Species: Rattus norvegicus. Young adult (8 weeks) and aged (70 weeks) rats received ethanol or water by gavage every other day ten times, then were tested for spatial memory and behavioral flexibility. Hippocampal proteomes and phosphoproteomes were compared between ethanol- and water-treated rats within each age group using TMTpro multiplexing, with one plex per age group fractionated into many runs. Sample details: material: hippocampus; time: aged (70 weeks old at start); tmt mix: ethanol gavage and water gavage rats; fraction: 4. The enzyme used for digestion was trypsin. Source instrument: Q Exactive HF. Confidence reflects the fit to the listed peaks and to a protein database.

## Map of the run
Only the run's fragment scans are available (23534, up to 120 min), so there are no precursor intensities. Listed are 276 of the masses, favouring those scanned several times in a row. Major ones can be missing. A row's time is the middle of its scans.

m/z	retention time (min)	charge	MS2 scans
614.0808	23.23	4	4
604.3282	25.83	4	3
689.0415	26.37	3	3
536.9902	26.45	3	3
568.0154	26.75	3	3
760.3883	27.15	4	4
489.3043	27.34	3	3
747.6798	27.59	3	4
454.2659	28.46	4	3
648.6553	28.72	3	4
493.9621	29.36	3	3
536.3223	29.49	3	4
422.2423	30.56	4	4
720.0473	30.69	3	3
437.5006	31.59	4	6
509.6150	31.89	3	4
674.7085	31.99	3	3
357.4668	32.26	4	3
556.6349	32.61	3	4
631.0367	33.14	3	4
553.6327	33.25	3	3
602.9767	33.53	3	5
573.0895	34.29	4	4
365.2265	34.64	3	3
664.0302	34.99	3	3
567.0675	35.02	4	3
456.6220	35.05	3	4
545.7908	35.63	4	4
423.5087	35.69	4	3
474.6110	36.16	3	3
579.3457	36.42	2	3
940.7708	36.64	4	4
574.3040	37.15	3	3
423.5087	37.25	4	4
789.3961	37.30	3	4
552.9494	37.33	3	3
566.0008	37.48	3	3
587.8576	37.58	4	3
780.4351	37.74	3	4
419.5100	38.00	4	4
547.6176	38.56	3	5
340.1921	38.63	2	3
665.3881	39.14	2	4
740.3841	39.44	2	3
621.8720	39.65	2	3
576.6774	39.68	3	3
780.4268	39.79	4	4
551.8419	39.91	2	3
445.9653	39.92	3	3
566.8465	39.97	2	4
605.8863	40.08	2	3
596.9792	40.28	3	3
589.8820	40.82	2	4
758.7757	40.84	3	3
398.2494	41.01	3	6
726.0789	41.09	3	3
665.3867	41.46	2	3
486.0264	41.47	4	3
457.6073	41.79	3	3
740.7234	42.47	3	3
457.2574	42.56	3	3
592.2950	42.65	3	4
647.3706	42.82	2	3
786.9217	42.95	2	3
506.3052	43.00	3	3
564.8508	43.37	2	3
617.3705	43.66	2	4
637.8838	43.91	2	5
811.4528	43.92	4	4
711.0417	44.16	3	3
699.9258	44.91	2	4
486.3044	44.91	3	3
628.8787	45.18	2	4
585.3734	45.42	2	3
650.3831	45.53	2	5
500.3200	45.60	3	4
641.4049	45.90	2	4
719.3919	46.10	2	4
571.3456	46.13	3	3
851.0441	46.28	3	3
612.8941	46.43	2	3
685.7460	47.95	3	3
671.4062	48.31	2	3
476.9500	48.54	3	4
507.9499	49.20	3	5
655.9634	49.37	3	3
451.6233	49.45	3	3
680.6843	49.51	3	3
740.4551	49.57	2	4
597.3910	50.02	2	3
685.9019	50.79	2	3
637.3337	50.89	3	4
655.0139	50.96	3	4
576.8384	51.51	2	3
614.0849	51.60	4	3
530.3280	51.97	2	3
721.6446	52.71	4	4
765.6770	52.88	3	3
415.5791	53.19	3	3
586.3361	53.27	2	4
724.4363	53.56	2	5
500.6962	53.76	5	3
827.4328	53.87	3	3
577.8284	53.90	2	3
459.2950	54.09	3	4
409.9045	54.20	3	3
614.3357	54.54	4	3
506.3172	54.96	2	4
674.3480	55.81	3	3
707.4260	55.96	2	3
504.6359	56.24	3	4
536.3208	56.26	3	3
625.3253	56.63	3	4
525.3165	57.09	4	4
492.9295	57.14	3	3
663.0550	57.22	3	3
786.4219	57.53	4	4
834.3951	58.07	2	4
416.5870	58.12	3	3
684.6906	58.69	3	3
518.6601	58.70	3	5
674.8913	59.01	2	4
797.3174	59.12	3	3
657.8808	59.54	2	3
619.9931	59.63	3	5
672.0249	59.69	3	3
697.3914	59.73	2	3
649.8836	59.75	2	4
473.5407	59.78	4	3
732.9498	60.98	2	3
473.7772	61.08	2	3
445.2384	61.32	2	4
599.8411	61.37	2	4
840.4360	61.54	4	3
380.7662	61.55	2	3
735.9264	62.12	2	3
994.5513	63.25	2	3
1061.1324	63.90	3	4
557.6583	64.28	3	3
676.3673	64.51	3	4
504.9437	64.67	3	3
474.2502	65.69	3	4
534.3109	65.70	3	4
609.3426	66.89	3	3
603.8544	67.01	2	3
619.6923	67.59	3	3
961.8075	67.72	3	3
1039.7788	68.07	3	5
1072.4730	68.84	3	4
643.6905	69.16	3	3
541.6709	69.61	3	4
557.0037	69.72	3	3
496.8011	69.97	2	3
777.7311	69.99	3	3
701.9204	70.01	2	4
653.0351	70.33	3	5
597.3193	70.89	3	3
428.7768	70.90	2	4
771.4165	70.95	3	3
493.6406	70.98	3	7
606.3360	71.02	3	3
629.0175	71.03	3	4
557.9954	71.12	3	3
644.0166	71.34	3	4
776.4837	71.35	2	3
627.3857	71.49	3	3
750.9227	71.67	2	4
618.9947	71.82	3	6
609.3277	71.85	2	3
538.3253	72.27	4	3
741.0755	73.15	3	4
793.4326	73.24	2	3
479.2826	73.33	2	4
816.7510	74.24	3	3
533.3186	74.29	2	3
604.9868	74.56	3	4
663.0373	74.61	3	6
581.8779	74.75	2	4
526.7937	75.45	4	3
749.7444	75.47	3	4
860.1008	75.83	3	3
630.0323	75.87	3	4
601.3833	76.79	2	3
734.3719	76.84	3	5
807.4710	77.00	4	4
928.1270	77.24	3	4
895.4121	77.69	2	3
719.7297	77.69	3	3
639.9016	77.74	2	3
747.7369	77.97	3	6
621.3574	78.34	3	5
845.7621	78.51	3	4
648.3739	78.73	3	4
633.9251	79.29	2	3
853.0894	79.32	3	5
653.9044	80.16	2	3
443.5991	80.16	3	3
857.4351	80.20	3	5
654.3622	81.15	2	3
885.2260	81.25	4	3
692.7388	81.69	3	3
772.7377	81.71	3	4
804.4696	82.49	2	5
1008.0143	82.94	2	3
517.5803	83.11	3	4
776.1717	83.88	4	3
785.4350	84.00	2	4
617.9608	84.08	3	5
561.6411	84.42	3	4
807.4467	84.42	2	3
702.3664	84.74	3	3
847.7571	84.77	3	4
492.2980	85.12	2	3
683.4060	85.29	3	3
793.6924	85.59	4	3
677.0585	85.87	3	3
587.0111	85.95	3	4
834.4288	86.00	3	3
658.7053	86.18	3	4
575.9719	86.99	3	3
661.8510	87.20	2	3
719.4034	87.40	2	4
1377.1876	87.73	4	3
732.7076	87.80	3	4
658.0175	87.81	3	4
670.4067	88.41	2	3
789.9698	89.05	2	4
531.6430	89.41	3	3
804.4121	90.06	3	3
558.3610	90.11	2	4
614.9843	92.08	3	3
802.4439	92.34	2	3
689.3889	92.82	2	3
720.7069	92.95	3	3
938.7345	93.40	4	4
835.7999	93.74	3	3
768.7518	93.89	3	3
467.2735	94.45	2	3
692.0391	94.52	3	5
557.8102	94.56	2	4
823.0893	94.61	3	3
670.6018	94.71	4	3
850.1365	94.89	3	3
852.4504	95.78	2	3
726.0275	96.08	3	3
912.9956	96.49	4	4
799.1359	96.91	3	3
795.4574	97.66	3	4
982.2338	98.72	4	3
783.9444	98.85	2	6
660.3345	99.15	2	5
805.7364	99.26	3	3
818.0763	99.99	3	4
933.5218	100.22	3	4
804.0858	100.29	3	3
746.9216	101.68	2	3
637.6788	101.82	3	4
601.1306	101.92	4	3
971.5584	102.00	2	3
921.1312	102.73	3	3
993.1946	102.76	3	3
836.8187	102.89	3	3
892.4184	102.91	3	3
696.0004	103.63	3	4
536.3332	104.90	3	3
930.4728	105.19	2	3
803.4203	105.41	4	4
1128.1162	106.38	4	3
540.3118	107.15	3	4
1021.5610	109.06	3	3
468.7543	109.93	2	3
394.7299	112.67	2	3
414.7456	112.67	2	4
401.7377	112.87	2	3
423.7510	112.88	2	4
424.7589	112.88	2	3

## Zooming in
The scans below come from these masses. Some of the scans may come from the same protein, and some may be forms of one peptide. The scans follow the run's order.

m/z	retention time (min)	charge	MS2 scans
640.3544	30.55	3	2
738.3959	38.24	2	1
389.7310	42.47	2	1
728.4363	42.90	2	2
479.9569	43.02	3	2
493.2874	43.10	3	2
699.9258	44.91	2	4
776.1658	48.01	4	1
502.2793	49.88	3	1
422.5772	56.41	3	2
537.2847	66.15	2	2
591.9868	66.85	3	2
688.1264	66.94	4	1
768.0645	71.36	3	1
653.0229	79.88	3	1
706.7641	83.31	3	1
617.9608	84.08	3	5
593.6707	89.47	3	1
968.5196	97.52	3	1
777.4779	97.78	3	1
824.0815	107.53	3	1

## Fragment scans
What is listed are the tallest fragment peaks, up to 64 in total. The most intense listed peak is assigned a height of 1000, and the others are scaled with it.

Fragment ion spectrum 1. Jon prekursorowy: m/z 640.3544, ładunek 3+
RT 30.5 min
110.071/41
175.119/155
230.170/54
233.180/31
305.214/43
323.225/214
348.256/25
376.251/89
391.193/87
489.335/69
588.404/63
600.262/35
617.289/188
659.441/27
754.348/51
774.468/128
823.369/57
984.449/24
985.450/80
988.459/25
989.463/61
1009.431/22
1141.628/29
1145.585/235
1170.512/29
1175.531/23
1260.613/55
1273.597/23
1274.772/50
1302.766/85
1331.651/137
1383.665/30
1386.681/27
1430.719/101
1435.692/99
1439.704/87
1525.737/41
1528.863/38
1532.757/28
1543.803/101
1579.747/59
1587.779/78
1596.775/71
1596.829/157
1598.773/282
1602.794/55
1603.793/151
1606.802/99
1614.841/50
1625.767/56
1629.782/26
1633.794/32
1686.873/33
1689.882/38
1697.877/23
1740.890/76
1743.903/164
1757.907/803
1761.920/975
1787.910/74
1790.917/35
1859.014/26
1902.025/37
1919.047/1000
Assigned peaks: none
ID: unassigned

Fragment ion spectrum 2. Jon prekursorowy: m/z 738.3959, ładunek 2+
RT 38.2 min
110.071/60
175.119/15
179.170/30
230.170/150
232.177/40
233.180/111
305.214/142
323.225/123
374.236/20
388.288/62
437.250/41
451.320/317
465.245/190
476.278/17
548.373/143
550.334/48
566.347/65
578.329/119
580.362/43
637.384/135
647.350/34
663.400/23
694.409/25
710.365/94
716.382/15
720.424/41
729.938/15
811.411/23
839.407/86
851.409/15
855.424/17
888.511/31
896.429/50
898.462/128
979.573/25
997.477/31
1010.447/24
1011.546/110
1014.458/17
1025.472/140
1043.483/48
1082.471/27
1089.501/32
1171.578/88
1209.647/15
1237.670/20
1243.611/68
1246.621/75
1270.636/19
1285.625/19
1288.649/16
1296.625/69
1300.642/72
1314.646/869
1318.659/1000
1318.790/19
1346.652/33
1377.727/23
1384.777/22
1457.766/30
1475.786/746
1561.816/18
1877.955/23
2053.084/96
Assigned peaks: prec 1475.786 | y1 451.320 | b1 465.245 | tag ion 305.214 | b6 1025.472 | y3 637.384 | y5 898.462 | b2 578.329 | y6 1011.546 | a3 710.365 | b4 839.407 | b5 896.429 | a2 550.334 | y2 580.362 | a1 437.250 | y4-18 720.424 | a6 997.477 | a4 811.411
ID: [TMTpro]-C[Carbamidomethyl]LC[Carbamidomethyl]TGEK[TMTpro]
Estimated probability: 98%
Source protein: Peptidyl-prolyl cis-trans isomerase G (Ppig, O55035)

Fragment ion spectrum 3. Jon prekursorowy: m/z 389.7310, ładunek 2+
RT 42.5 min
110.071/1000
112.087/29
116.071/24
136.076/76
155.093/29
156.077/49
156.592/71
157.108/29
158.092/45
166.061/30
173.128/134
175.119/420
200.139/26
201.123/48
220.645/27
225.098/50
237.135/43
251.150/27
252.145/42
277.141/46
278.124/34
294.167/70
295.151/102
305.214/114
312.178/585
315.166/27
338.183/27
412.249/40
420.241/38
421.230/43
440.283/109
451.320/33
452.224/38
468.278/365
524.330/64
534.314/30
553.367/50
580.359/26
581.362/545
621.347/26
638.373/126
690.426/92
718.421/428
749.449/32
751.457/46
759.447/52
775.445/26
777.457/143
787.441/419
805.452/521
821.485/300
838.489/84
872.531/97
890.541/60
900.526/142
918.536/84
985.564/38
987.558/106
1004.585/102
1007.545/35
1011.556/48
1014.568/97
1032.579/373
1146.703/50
Assigned peaks: none
ID: unidentified

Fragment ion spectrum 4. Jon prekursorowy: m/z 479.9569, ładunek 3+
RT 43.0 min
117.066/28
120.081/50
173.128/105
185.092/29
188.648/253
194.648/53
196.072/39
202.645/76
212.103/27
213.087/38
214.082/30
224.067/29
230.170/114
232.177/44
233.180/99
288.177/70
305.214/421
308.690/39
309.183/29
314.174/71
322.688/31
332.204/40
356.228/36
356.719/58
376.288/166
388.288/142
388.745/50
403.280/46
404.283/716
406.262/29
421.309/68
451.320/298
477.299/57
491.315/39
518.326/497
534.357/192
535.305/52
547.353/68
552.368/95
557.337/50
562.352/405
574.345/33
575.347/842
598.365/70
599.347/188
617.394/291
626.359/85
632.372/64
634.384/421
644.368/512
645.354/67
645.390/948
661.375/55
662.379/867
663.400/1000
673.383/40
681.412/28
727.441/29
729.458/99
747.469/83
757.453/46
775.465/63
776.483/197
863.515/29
Assigned peaks: y3 663.400 | y3-18 645.390 | b4 662.379 | b3 575.347 | b1 404.283 | b4-18 644.368 | b2 518.326 | a4 634.384 | tag ion 305.214 | y1 451.320 | y4 776.483 | y2 534.357 | a1 376.288 | a5 747.469 | a3 547.353 | b4-17 645.354 | b5 775.465 | y4^2+ 388.745 | b3-18 557.337 | b5-18 757.453 | y3^2+ 332.204 | int ET[Dehydrated] 213.087 | int ET[Dehydrated]-28 185.092 | y5 863.515
ID: [TMTpro]-VNGSLET[Dehydrated]K[TMTpro]
Estimated probability: 55%
Close rivals: [TMTpro]-VNGSLE[Dehydrated]TK[TMTpro] - 30%
Source protein: Non-selective voltage-gated ion channel VDAC1 (Vdac1, Q9Z2L0)

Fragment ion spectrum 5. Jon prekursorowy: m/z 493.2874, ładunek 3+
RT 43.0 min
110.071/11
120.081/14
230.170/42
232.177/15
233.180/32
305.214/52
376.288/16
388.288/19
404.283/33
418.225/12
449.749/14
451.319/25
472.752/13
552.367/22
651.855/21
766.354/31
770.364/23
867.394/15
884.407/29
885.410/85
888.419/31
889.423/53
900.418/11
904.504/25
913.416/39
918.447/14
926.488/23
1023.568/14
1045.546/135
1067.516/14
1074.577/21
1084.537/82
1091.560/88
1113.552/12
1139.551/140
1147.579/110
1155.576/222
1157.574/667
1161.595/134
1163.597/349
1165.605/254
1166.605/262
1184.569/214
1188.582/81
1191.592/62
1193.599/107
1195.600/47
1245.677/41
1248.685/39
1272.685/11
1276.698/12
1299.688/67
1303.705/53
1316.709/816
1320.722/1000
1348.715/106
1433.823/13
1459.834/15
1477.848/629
Assigned peaks: none
ID: unknown

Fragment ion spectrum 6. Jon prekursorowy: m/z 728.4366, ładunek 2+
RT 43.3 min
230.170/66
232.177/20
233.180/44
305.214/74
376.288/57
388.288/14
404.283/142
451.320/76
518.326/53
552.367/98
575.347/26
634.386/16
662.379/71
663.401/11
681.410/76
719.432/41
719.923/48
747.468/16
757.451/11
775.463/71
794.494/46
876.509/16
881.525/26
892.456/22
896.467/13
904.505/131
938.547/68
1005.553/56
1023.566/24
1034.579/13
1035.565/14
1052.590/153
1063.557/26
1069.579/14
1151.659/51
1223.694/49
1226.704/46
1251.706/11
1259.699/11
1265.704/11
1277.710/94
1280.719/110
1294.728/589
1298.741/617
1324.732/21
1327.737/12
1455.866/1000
Assigned peaks: prec 1455.866 | y7 1052.590 | b1 404.283 | b6 904.505 | y2 552.367 | y3 681.410 | y1 451.320 | tag ion 305.214 | b5 775.463 | b4 662.379 | y6 938.547 | a1 376.288 | b7 1005.553 | b2 518.326 | prec-17^2+ 719.923 | y4 794.494 | prec-18^2+ 719.432 | y5 881.525 | b3 575.347 | a6 876.509 | a4 634.386 | a5 747.468 | y7-17 1035.565 | y7-18 1034.579 | b5-18 757.451 | y3-18 663.401
ID: [TMTpro]-VNGSLETK[TMTpro]
Estimated probability: 99%
Source protein: Non-selective voltage-gated ion channel VDAC1 (Vdac1, Q9Z2L0)

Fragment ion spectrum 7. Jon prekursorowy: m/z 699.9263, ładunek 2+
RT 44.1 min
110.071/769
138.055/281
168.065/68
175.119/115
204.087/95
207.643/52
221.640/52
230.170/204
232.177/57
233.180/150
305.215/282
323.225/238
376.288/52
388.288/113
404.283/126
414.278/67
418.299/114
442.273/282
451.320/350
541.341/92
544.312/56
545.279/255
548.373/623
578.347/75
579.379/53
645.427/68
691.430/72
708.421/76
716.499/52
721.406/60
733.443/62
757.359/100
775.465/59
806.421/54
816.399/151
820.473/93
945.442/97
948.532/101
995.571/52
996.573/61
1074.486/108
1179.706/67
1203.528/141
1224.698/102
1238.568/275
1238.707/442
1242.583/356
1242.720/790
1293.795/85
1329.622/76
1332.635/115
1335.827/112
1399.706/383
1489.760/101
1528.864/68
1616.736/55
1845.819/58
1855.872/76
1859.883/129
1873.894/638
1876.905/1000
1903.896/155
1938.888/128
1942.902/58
Assigned peaks: none
ID: not identified

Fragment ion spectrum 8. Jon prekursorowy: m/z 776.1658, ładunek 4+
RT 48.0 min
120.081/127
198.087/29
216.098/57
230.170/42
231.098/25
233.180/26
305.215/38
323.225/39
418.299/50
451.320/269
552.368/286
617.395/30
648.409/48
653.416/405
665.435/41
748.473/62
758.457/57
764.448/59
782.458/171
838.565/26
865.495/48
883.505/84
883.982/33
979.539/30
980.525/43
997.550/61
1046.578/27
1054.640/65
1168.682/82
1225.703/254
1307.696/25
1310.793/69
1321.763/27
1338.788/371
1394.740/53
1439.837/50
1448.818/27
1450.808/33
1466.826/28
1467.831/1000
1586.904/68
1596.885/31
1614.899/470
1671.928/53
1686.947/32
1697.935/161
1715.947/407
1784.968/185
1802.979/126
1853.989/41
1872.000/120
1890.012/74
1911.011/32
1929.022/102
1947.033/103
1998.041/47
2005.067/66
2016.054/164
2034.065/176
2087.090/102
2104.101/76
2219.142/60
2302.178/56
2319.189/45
Assigned peaks: b8 1467.831 | b9 1614.899 | b10 1715.947 | y3 653.416 | b7 1338.788 | y2 552.368 | y1 451.320 | b6 1225.703 | b11-18 1784.968 | b14 2034.065 | y4 782.458 | b14-18 2016.054 | b10-18 1697.935 | Imm-F 120.081 | b11 1802.979 | b12-18 1872.000 | b13 1947.033 | b13-18 1929.022 | b15-18 2087.090 | y5 883.505 | b5 1168.682 | b12 1890.012 | a7 1310.793 | a9 1586.904 | b4 1054.640 | y6 997.550 | b16 2219.142 | y4-18 764.448 | int NT 216.098 | b17-18 2302.178 | a8 1439.837 | y5-18 865.495 | y6-17 980.525 | tag ion 305.215 | b8-17 1450.808 | b9-18 1596.885 | y6-18 979.539 | int NT-18 198.087 | b7-17 1321.763 | b2 838.565 | int TE 231.098
ID: [TMTpro]-TK[TMTpro]SENGLEFTSSGSANTETTK[TMTpro]
Estimated probability: 99%
Source protein: Non-selective voltage-gated ion channel VDAC1 (Vdac1, Q9Z2L0)

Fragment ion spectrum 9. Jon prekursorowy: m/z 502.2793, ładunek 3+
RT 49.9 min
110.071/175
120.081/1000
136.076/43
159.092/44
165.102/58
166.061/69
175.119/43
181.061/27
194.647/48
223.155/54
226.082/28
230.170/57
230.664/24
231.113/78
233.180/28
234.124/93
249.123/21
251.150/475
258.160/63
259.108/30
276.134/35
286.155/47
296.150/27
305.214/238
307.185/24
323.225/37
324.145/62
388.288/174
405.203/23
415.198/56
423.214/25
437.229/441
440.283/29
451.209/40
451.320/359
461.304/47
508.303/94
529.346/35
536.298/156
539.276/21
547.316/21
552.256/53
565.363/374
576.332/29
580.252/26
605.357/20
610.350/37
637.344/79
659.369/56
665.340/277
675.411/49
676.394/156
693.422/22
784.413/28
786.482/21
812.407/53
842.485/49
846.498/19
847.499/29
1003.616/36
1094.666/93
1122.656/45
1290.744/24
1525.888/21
Assigned peaks: Imm-F 120.081 | b2 251.150 | b3 437.229 | y2 565.363 | y1 451.320 | b5 665.340 | tag ion 305.214 | Imm-H 110.071 | y3-17 676.394 | b4 536.298 | a4 508.303 | a5 637.344 | int WV-28 258.160 | int HW 324.145 | int WVE 415.198 | a2 223.155 | int HWVE 552.256 | b6 812.407 | y3-18 675.411 | int WV 286.155 | Imm-W 159.092 | int FQ 276.134 | a6 784.413 | int HW-28 296.150 | int HWV 423.214 | y3 693.422
ID: LHWVEFQNK[TMTpro]
Estimated probability: 99%
Source protein: V-type proton ATPase 116 kDa subunit a 1 (Atp6v0a1, P25286)

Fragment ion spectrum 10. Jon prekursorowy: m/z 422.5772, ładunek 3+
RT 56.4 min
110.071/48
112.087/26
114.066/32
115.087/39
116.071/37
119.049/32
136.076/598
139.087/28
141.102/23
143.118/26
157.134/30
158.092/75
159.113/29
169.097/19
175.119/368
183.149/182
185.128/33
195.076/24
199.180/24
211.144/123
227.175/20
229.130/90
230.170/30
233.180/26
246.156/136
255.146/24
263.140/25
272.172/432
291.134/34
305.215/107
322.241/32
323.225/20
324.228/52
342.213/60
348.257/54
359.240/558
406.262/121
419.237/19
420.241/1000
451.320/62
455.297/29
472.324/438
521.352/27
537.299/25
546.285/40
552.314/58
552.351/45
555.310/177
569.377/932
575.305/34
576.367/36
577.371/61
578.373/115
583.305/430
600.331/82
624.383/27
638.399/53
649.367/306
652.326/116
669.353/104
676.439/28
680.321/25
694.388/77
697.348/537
Assigned peaks: b1 420.241 | y5 569.377 | Imm-Y 136.076 | y3 359.240 | b3 697.348 | y4 472.324 | b2 583.305 | y1 175.119 | int PL-28 183.149 | a2 555.310 | y2 246.156 | int PL 211.144 | tag ion 305.215 | a3 669.353 | y2-17 229.130 | y1-17 158.092 | y6^2+ 342.213 | int PLL 324.228 | y5-17 552.351 | int LA 185.128 | int LA-28 157.134 | y4-17 455.297 | Imm-R-17 112.087 | b3-17 680.321 | int LL-28 199.180 | int LL 227.175
ID: [TMTpro]-DYNPLLAR
Estimated probability: 99%
Source protein: Microtubule-associated protein RP/EB family member 3 (Mapre3, Q5XIT1)

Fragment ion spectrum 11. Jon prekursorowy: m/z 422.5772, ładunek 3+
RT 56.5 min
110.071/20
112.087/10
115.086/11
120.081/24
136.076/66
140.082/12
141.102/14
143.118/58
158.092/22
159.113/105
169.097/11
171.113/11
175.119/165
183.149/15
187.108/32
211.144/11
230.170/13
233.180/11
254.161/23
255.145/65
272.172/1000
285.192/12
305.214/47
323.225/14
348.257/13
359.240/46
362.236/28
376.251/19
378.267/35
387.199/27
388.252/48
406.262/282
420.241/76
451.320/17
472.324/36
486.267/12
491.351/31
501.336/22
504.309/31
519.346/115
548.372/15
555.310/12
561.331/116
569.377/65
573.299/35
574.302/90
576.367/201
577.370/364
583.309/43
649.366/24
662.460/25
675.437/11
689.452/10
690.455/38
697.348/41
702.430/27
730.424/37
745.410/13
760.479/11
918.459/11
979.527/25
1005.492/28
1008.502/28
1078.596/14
The same precursor as scan 10 and at about the same time. Shared peaks include that scan's b1, b2, b3, y1, y3, y4 and y5.
Assigned peaks: y1 175.119 | b1 420.241 | Imm-Y 136.076 | y5 569.377 | tag ion 305.214 | y3 359.240 | b2 583.309 | b3 697.348 | y4 472.324 | y1-17 158.092 | y5^2+ 285.192 | a2 555.310 | Imm-R-17 112.087
ID: [TMTpro]-DYNPLLAR
Estimated probability: 99%
Source protein: Microtubule-associated protein RP/EB family member 3 (Mapre3, Q5XIT1)
Probably co-isolated: [TMTpro]-TIGISVDPR (3+, m/z 421.25): y2 272.172 | y3 387.199 | y4 486.267 | b2 519.346 | y5 573.299 | b3 576.367 | b4 689.452

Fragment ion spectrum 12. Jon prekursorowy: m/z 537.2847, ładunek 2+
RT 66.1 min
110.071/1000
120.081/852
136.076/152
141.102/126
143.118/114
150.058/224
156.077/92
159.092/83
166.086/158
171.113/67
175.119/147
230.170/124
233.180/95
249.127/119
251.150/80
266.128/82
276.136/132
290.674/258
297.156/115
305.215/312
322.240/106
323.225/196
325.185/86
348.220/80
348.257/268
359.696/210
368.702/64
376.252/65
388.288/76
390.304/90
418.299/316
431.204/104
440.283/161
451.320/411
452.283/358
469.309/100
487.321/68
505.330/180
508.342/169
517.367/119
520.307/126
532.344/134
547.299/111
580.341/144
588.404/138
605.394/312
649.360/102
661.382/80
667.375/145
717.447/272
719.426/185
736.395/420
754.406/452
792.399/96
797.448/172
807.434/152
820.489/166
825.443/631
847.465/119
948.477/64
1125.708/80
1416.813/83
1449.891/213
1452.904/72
Assigned peaks: Imm-F 120.081 | b5 825.443 | b4 754.406 | b4-18 736.395 | b1 452.283 | tag ion 305.215 | y1 150.058 | a5 797.448 | b5-18 807.434 | b3 667.375 | b2 580.341 | y2 249.127 | b3-18 649.360
ID: [TMTpro]-FQSSAVM
Estimated probability: 99%
Source protein: Histone H3.1 (Q6LED0)

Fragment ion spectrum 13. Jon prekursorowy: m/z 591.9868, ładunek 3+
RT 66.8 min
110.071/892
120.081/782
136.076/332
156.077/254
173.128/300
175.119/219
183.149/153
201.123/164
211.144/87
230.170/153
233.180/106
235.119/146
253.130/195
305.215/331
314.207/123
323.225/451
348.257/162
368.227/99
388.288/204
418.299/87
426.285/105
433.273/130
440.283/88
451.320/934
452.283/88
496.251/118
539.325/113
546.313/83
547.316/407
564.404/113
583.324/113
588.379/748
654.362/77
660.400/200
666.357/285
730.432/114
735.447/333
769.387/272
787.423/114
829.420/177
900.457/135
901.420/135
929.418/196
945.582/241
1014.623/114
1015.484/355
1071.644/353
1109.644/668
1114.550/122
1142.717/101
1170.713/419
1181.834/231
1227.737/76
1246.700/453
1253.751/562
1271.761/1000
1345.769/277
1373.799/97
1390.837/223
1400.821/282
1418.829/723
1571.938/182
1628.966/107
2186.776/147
Assigned peaks: b2 547.316 | y9 1015.484 | Imm-Y 136.076 | tag ion 305.215 | y6 666.357 | y1 175.119 | b3 660.400 | y7 829.420 | y8 900.457 | b1 433.273 | y10 1114.550 | y4 496.251
ID: [TMTpro]-QNIVDAYGIGTYR
Estimated probability: 90%
Source protein: V-type proton ATPase 116 kDa subunit a 1 (Atp6v0a1, P25286)

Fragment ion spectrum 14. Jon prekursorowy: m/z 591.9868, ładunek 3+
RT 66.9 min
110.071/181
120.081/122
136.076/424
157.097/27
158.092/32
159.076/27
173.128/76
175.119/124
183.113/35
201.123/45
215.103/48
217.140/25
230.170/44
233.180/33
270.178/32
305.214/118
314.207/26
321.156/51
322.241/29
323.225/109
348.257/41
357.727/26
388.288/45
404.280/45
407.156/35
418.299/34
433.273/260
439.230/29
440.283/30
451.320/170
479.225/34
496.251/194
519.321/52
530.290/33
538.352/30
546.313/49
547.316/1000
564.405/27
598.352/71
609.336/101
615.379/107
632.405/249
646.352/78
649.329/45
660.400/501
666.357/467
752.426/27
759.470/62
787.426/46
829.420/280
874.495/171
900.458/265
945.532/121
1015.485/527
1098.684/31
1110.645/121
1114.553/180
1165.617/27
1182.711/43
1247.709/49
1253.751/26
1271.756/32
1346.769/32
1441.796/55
Same precursor as scan 13 and at about the same time. Recurring here: that scan's b3, y1, y4, y6, y7, y8, y9 and y10.
Assigned peaks: b2 547.316 | y9 1015.485 | b3 660.400 | y6 666.357 | Imm-Y 136.076 | y7 829.420 | y8 900.458 | b1 433.273 | a3 632.405 | y4 496.251 | y10 1114.553 | b5 874.495 | y1 175.119 | b6 945.532 | tag ion 305.214 | y5 609.336 | b4 759.470 | a2 519.321 | y2-17 321.156 | int VD 215.103 | y6-17 649.329 | int DAYG 407.156 | y4-17 479.225 | b2-17 530.290 | y1-17 158.092 | y3 439.230 | b8 1165.617 | int GT 159.076
ID: [TMTpro]-QNIVDAYGIGTYR
Estimated probability: 99%
Source protein: V-type proton ATPase 116 kDa subunit a 1 (Atp6v0a1, P25286)

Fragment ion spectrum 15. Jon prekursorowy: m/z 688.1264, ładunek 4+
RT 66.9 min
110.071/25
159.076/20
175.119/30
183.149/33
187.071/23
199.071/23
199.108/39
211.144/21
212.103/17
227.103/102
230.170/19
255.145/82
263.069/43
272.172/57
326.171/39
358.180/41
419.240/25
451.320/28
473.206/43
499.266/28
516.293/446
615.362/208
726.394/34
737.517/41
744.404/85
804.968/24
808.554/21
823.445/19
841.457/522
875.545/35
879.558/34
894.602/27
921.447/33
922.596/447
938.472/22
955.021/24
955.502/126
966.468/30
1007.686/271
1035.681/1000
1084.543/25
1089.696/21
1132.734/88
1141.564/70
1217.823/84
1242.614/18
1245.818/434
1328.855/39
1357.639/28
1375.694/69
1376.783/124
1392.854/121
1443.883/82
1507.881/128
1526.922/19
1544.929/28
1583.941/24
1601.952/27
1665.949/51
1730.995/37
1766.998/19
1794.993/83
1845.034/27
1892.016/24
Assigned peaks: b4 1035.681 | y7 841.457 | b3 922.596 | y4 516.293 | b6 1245.818 | a4 1007.686 | y5 615.362 | b8 1507.881 | y8 955.502 | b7 1392.854 | int PE 227.103 | b5 1132.734 | y6 744.404 | a6 1217.823 | b11 1794.993 | b8-64 1443.883 | y2-17 255.145 | y10 1141.564 | y2 272.172 | b10 1665.949 | int M[Oxidation]D 263.069 | int PIM[Oxidation]D 473.206 | b1 737.517 | int PIM[Oxidation] 358.180 | int PEV 326.171 | b7-64 1328.855 | int PE-28 199.108 | b11-64 1730.995 | y6-18 726.394 | int IP-28 183.149 | y1 175.119 | y4-17 499.266 | b9-64 1544.929 | y12 1357.639 | a3 894.602 | b10-64 1601.952 | b12-64 1845.034 | y9 1084.543 | y3 419.240 | b12^2+ 955.021 | b9^2+ 804.968 | b12-17 1892.016 | int GE 187.071 | y8-17 938.472 | int IP 211.144 | b2 808.554 | int TG 159.076 | a11 1766.998 | y7-18 823.445 | y11 1242.614 | int NP 212.103
ID: [TMTpro]-K[TMTpro]ANIPIM[Oxidation]DTGENPEVPFPR
Estimated probability: 99%
Source protein: V-type proton ATPase 116 kDa subunit a 1 (Atp6v0a1, P25286)

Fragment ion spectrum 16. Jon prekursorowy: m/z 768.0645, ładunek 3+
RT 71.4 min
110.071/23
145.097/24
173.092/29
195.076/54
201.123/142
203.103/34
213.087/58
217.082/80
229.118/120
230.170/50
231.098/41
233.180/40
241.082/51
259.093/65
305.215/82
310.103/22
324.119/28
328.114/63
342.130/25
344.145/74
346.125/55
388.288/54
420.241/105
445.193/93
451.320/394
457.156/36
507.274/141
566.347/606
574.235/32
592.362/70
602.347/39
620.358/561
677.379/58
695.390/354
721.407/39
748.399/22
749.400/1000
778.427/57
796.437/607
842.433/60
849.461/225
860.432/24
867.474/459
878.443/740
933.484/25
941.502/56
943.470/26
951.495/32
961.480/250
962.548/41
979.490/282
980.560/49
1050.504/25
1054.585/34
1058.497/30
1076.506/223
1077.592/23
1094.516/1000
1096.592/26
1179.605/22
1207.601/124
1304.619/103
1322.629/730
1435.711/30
Assigned peaks: b4 749.400 | b7 1094.516 | b5 878.443 | b9 1322.629 | y4 796.437 | y2 566.347 | b3 620.358 | y5 867.474 | y1 451.320 | y3 695.390 | b6 979.490 | b6-18 961.480 | y5-18 849.461 | b7-18 1076.506 | int SL 201.123 | b2 507.274 | b8 1207.601 | int DI 229.118 | b1 420.241 | b9-18 1304.619 | int TDID 445.193 | tag ion 305.215 | int TD 217.082 | int DID 344.145 | a3 592.362 | int EE 259.093 | int ETD-18 328.114 | int ET-18 213.087 | y3-18 677.379 | y4-18 778.427 | int ETD 346.125 | int EE-18 241.082 | y6 980.560 | y6-18 962.548 | int ET 231.098 | a4 721.407 | b3-18 602.347 | int ET-28 203.103 | a6 951.495 | b10 1435.711 | int AT 173.092 | b5-18 860.432 | int AT-28 145.097 | a8 1179.605
ID: [TMTpro]-DSLEETDIDIATEDK[TMTpro]
Estimated probability: 99%
Source protein: Isoform 3 of 3',5'-cyclic-AMP phosphodiesterase 4B (Pde4b, P14646-1) (or a close relative)

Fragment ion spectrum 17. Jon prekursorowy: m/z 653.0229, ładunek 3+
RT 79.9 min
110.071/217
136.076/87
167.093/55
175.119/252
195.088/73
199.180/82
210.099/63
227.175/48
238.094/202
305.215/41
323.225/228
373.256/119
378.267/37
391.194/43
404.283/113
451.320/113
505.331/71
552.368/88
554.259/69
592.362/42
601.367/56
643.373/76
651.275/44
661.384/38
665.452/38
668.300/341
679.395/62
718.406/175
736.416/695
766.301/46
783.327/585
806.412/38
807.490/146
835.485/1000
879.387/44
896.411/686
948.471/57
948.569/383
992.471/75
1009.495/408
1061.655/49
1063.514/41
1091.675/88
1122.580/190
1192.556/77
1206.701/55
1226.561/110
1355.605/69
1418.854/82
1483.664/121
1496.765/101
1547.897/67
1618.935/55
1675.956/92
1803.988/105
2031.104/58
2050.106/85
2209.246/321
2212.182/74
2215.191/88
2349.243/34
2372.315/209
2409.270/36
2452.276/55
Assigned peaks: b6 835.485 | b5 736.416 | y7 896.411 | y6 783.327 | y8 1009.495 | b7 948.569 | y5 668.300 | y1 175.119 | y9 1122.580 | b5-18 718.406 | a6 807.490 | b1 404.283 | Imm-Y 136.076 | int LL-28 199.180 | y8-17 992.471 | b2 505.331 | y4 554.259 | b4 679.395 | b8 1061.655 | int LL 227.175 | y6-17 766.301 | y7-17 879.387 | y5-17 651.275 | y3 391.194 | b3 592.362 | tag ion 305.215 | b4-18 661.384
ID: [TMTpro]-VTSSGVLLLDNYTDR
Estimated probability: 99%
Source protein: Isoform 3 of 3',5'-cyclic-AMP phosphodiesterase 4B (Pde4b, P14646-1) (or a close relative)

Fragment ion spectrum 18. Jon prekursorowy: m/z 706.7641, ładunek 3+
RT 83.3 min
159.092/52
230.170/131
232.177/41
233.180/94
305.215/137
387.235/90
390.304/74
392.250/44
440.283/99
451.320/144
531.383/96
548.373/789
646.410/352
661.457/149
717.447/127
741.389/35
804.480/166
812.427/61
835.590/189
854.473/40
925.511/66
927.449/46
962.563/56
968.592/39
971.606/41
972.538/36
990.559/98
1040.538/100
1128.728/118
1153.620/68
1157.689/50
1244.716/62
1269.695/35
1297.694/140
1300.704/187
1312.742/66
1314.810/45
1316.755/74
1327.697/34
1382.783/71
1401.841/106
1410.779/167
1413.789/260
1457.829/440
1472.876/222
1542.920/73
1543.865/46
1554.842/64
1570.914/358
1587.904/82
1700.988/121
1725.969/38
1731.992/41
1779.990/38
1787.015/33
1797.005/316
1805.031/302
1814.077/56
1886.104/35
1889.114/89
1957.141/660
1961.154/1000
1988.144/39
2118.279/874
Assigned peaks: prec 2118.279 | a3 548.373 | b5 804.480 | y1 451.320 | tag ion 305.215 | y10 1700.988 | a1 390.304 | y8 1542.920 | y6 1314.810
ID: [TMTpro]-ISALDTC[Carbamidomethyl]VK[TMTpro]AK[TMTpro]
Estimated probability: 35%
Close rivals: something unlisted - 65%
Source protein: Plasmalemma vesicle-associated protein (Plvap, Q9WV78), if the peptide is right

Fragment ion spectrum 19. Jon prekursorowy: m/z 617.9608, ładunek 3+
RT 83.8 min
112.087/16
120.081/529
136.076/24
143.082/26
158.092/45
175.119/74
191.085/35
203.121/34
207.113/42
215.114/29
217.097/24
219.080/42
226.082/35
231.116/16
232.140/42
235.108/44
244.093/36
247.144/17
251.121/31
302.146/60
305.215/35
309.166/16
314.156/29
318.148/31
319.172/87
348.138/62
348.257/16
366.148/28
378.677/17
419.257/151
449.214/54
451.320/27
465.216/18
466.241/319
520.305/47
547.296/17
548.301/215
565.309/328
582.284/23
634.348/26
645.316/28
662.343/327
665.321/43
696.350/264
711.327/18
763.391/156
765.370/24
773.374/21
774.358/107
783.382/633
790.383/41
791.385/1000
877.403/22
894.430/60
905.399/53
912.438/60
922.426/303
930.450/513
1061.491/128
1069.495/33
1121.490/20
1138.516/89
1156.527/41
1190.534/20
Assigned peaks: b4 791.385 | y7 783.382 | Imm-F 120.081 | y8 930.450 | y5 565.309 | b3 662.343 | y4 466.241 | b5 922.426 | y6 696.350 | b2 548.301 | a4 763.391 | b1 419.257 | y9 1061.491 | b4-17 774.358 | b7-18 1138.516 | y3 319.172 | y1 175.119 | int MFS-18 348.138 | a5 894.430 | y3-17 302.146 | y8-18 912.438 | y4-17 449.214 | b5-17 905.399 | a2 520.305 | y1-17 158.092 | int FS 235.108 | int SM 219.080 | y2 232.140 | int FS-28 207.113 | b7 1156.527 | int EN 244.093 | int EN-18 226.082 | tag ion 305.215 | int SM-28 191.085 | int MV-28 203.121 | b6 1069.495 | int SMV 318.148 | y2-17 215.114 | b3-17 645.316 | int MFS 366.148 | a3 634.348 | y7-18 765.370 | int FS-18 217.097 | b4-18 773.374 | y10 1190.534 | int FSMV 465.216 | int VF 247.144 | y5-18 547.296 | Imm-R-17 112.087 | int MV 231.116
ID: [TMTpro]-NENEMFSMVFSGR
Estimated probability: 99%
Source protein: V-type proton ATPase 116 kDa subunit a 1 (Atp6v0a1, P25286)

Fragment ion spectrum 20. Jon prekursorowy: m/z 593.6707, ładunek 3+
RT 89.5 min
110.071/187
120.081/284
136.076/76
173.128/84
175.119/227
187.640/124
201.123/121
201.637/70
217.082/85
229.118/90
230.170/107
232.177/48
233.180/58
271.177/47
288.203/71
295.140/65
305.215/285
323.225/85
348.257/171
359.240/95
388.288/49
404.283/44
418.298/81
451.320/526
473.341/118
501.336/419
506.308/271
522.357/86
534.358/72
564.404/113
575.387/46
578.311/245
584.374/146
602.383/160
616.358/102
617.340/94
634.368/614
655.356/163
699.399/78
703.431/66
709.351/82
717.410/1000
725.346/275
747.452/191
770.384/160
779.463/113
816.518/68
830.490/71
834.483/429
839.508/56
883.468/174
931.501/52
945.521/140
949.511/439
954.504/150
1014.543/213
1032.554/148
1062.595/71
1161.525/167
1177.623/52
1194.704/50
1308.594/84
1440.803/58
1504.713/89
Assigned peaks: b4 717.410 | y5 634.368 | y8 949.511 | y7 834.483 | b2 501.336 | tag ion 305.215 | Imm-F 120.081 | y4 506.308 | y1 175.119 | b7-18 1014.543 | y6 747.452 | b3 602.383 | b7 1032.554 | b3-18 584.374 | b6 945.521 | int VT 201.123 | a2 473.341 | y3 359.240 | y5-17 617.340 | int DL 229.118 | int TD 217.082 | int VT-28 173.128 | b4-18 699.399 | b5 830.490 | y9 1062.595 | y2 288.203 | y8-18 931.501 | y10 1177.623 | y2-17 271.177
ID: [TMTpro]-PVTDLDSIQFALR
Estimated probability: 99%
Source protein: V-type proton ATPase 116 kDa subunit a 1 (Atp6v0a1, P25286)

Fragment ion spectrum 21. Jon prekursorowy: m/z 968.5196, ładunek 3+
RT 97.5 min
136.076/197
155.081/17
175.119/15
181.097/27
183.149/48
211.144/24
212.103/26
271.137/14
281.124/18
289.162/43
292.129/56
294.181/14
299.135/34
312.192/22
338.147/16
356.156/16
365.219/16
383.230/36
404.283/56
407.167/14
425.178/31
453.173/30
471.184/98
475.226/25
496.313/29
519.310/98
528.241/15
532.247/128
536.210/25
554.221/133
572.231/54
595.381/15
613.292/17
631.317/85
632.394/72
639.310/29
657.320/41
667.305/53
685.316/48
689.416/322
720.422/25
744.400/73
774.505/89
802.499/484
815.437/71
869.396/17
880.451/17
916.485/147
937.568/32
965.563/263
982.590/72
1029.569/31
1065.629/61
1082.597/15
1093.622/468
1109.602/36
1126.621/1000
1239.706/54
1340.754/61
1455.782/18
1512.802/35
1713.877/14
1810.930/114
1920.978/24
Assigned peaks: y12 1126.621 | b5 802.499 | b7 1093.622 | b4 689.416 | b6 965.563 | Imm-Y 136.076 | y10 916.485 | y6 532.247 | y20 1810.930 | int PGGSGD 471.184 | b2 519.310 | a5 774.505 | y7 631.317 | y8 744.400 | b3 632.394 | y9 815.437 | y14 1340.754 | a7 1065.629 | b1 404.283 | int YQ 292.129 | y13 1239.706 | int IP-28 183.149 | y3 289.162 | int PITA 383.230 | y12-17 1109.602 | y16 1512.802 | int PGGS 299.135 | a6 937.568 | y11 1029.569 | int PITAL 496.313 | int PGG 212.103 | y5 475.226 | y21-18 1920.978 | int IP 211.144 | int TIP 312.192 | y15 1455.782 | int PG 155.081 | int PGGSG 356.156 | int PITALV 595.381 | y1 175.119 | int TIP-18 294.181 | y19 1713.877
ID: [TMTpro]-VDLGIYQPGGSGDTIPITALVGGEGGR
Estimated probability: 99%
Source protein: Misshapen-like kinase 1 (Mink1, F1LP90)

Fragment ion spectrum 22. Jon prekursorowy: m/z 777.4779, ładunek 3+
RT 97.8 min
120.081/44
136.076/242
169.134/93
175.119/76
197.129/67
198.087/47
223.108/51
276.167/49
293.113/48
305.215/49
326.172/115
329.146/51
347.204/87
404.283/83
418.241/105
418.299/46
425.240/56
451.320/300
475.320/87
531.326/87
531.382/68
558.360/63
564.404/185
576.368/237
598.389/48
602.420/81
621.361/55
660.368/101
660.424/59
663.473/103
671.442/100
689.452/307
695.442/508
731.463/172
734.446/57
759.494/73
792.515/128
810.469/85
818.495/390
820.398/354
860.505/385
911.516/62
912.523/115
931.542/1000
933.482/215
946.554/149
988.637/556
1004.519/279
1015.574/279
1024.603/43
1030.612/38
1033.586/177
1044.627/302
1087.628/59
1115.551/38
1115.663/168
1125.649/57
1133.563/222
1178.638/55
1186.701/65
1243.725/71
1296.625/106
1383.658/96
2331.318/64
Assigned peaks: b6 931.542 | y6 988.637 | b5 860.505 | b7 1044.627 | y1 451.320 | y2 564.404 | b4 731.463 | b8 1115.663 | y4 792.515 | int PVE 326.172 | y3 663.473 | b3 602.420 | b10 1243.725 | b2 531.382 | b9 1186.701 | int VPVE 425.240 | tag ion 305.215 | b1 418.299
ID: [TMTpro]-IIAEEAIAAGVPVEVLK[TMTpro]
Estimated probability: 99%
Source protein: Guanylate cyclase soluble subunit alpha-1 (Gucy1a1, P19686)
Probably co-isolated: [TMTpro]-VATLEQSYEALC[Carbamidomethyl]ELAATR (3+, m/z 777.07): y1 175.119 | y2 276.167 | y3 347.204 | y4 418.241 | b2 475.320 | y5 531.326 | b3 576.368 | y6 660.368 | b4 689.452 | b5 818.495 | y7 820.398 | y8 933.482 | b6 946.554 | y9 1004.519 | b7 1033.586 | y10 1133.563 | y11 1296.625 | y12 1383.658

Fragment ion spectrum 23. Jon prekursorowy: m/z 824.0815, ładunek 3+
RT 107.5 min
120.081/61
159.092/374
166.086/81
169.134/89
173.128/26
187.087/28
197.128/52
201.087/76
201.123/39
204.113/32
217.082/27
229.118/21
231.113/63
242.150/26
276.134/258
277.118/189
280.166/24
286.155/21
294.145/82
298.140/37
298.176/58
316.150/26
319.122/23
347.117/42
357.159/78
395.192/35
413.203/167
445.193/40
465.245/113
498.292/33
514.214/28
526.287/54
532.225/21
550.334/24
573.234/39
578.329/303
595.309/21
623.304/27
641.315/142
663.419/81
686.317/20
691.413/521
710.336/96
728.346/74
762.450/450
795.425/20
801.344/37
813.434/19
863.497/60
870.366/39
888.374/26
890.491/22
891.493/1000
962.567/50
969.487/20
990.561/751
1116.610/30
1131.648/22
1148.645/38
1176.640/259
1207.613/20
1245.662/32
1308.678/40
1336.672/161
Assigned peaks: b5 891.493 | b6 990.561 | b3 691.413 | b4 762.450 | Imm-W 159.092 | b2 578.329 | b7 1176.640 | y2-18 276.134 | y2-17 277.118 | int PVTD 413.203 | b8 1336.672 | int PVTDLD 641.315 | b1 465.245 | int PV-28 169.134 | y2 294.145 | a3 663.419 | y1 166.086 | int C[Carbamidomethyl]PV 357.159 | int AE 201.087 | Imm-F 120.081 | a5 863.497 | int PVT 298.176 | int PVTDL 526.287 | int PV 197.128 | a6 962.567 | int WC[Carbamidomethyl] 347.117 | a8 1308.678 | int TDLD 445.193 | int VT 201.123 | a7 1148.645 | int VTD-18 298.140 | int TD 217.082 | int VT-28 173.128 | int IQ 242.150 | int VTD 316.150 | a2 550.334 | int PVT-18 280.166 | int WC[Carbamidomethyl]-28 319.122 | int VW 286.155 | int EV 229.118
ID: [TMTpro]-C[Carbamidomethyl]LIAEVWC[Carbamidomethyl]PVTDLDSIQF
Estimated probability: 99%
Source protein: V-type proton ATPase 116 kDa subunit a 1 (Atp6v0a1, P25286)

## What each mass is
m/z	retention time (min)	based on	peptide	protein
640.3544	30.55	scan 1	unlabelled	-
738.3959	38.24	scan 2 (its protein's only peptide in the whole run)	[TMTpro]-C[Carbamidomethyl]LC[Carbamidomethyl]TGEK[TMTpro]	Ppig (rests on one peptide)
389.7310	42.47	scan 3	unlabelled	-
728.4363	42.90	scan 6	[TMTpro]-VNGSLETK[TMTpro]	Vdac1
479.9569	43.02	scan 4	[TMTpro]-VNGSLET[Dehydrated]K[TMTpro] (site uncertain)	Vdac1
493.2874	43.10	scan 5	unlabelled	-
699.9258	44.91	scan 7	unlabelled	-
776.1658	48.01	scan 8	[TMTpro]-TK[TMTpro]SENGLEFTSSGSANTETTK[TMTpro]	Vdac1
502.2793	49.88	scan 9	LHWVEFQNK[TMTpro]	Atp6v0a1
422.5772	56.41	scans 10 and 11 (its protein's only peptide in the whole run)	[TMTpro]-DYNPLLAR	Mapre3 (rests on one peptide)
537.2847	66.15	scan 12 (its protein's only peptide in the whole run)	[TMTpro]-FQSSAVM	Histone H3.1 (Q6LED0) (rests on one peptide)
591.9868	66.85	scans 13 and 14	[TMTpro]-QNIVDAYGIGTYR	Atp6v0a1
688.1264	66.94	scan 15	[TMTpro]-K[TMTpro]ANIPIM[Oxidation]DTGENPEVPFPR	Atp6v0a1
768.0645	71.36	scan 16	[TMTpro]-DSLEETDIDIATEDK[TMTpro]	Pde4b (or a close relative)
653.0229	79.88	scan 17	[TMTpro]-VTSSGVLLLDNYTDR	Pde4b (or a close relative)
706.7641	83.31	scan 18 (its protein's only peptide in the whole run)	[TMTpro]-ISALDTC[Carbamidomethyl]VK[TMTpro]AK[TMTpro] (only a guess)	Plvap, if the peptide is right (rests on one peptide)
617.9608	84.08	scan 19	[TMTpro]-NENEMFSMVFSGR	Atp6v0a1
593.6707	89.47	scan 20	[TMTpro]-PVTDLDSIQFALR	Atp6v0a1
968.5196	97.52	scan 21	[TMTpro]-VDLGIYQPGGSGDTIPITALVGGEGGR	Mink1
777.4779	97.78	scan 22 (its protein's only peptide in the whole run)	[TMTpro]-IIAEEAIAAGVPVEVLK[TMTpro]	Gucy1a1 (rests on one peptide)
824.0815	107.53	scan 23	[TMTpro]-C[Carbamidomethyl]LIAEVWC[Carbamidomethyl]PVTDLDSIQF	Atp6v0a1

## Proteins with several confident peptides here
- Scans 4, 6 and 8: 2 peptides of Non-selective voltage-gated ion channel VDAC1 (Vdac1, Q9Z2L0). These scans cover residues 33-61 of its 283 residues.
- Scans 9, 13, 14, 15, 19, 20 and 23: 6 peptides of V-type proton ATPase 116 kDa subunit a 1 (Atp6v0a1, P25286). These scans cover residues 74-92, 318-338, 375-387, 435-447 and 806-814 of its 838 residues.
- Scans 16 and 17: 2 peptides of Isoform 3 of 3',5'-cyclic-AMP phosphodiesterase 4B (Pde4b, P14646-1). These scans cover residues 523-537 and 702-716 of its 721 residues. Each could also come from a close relative.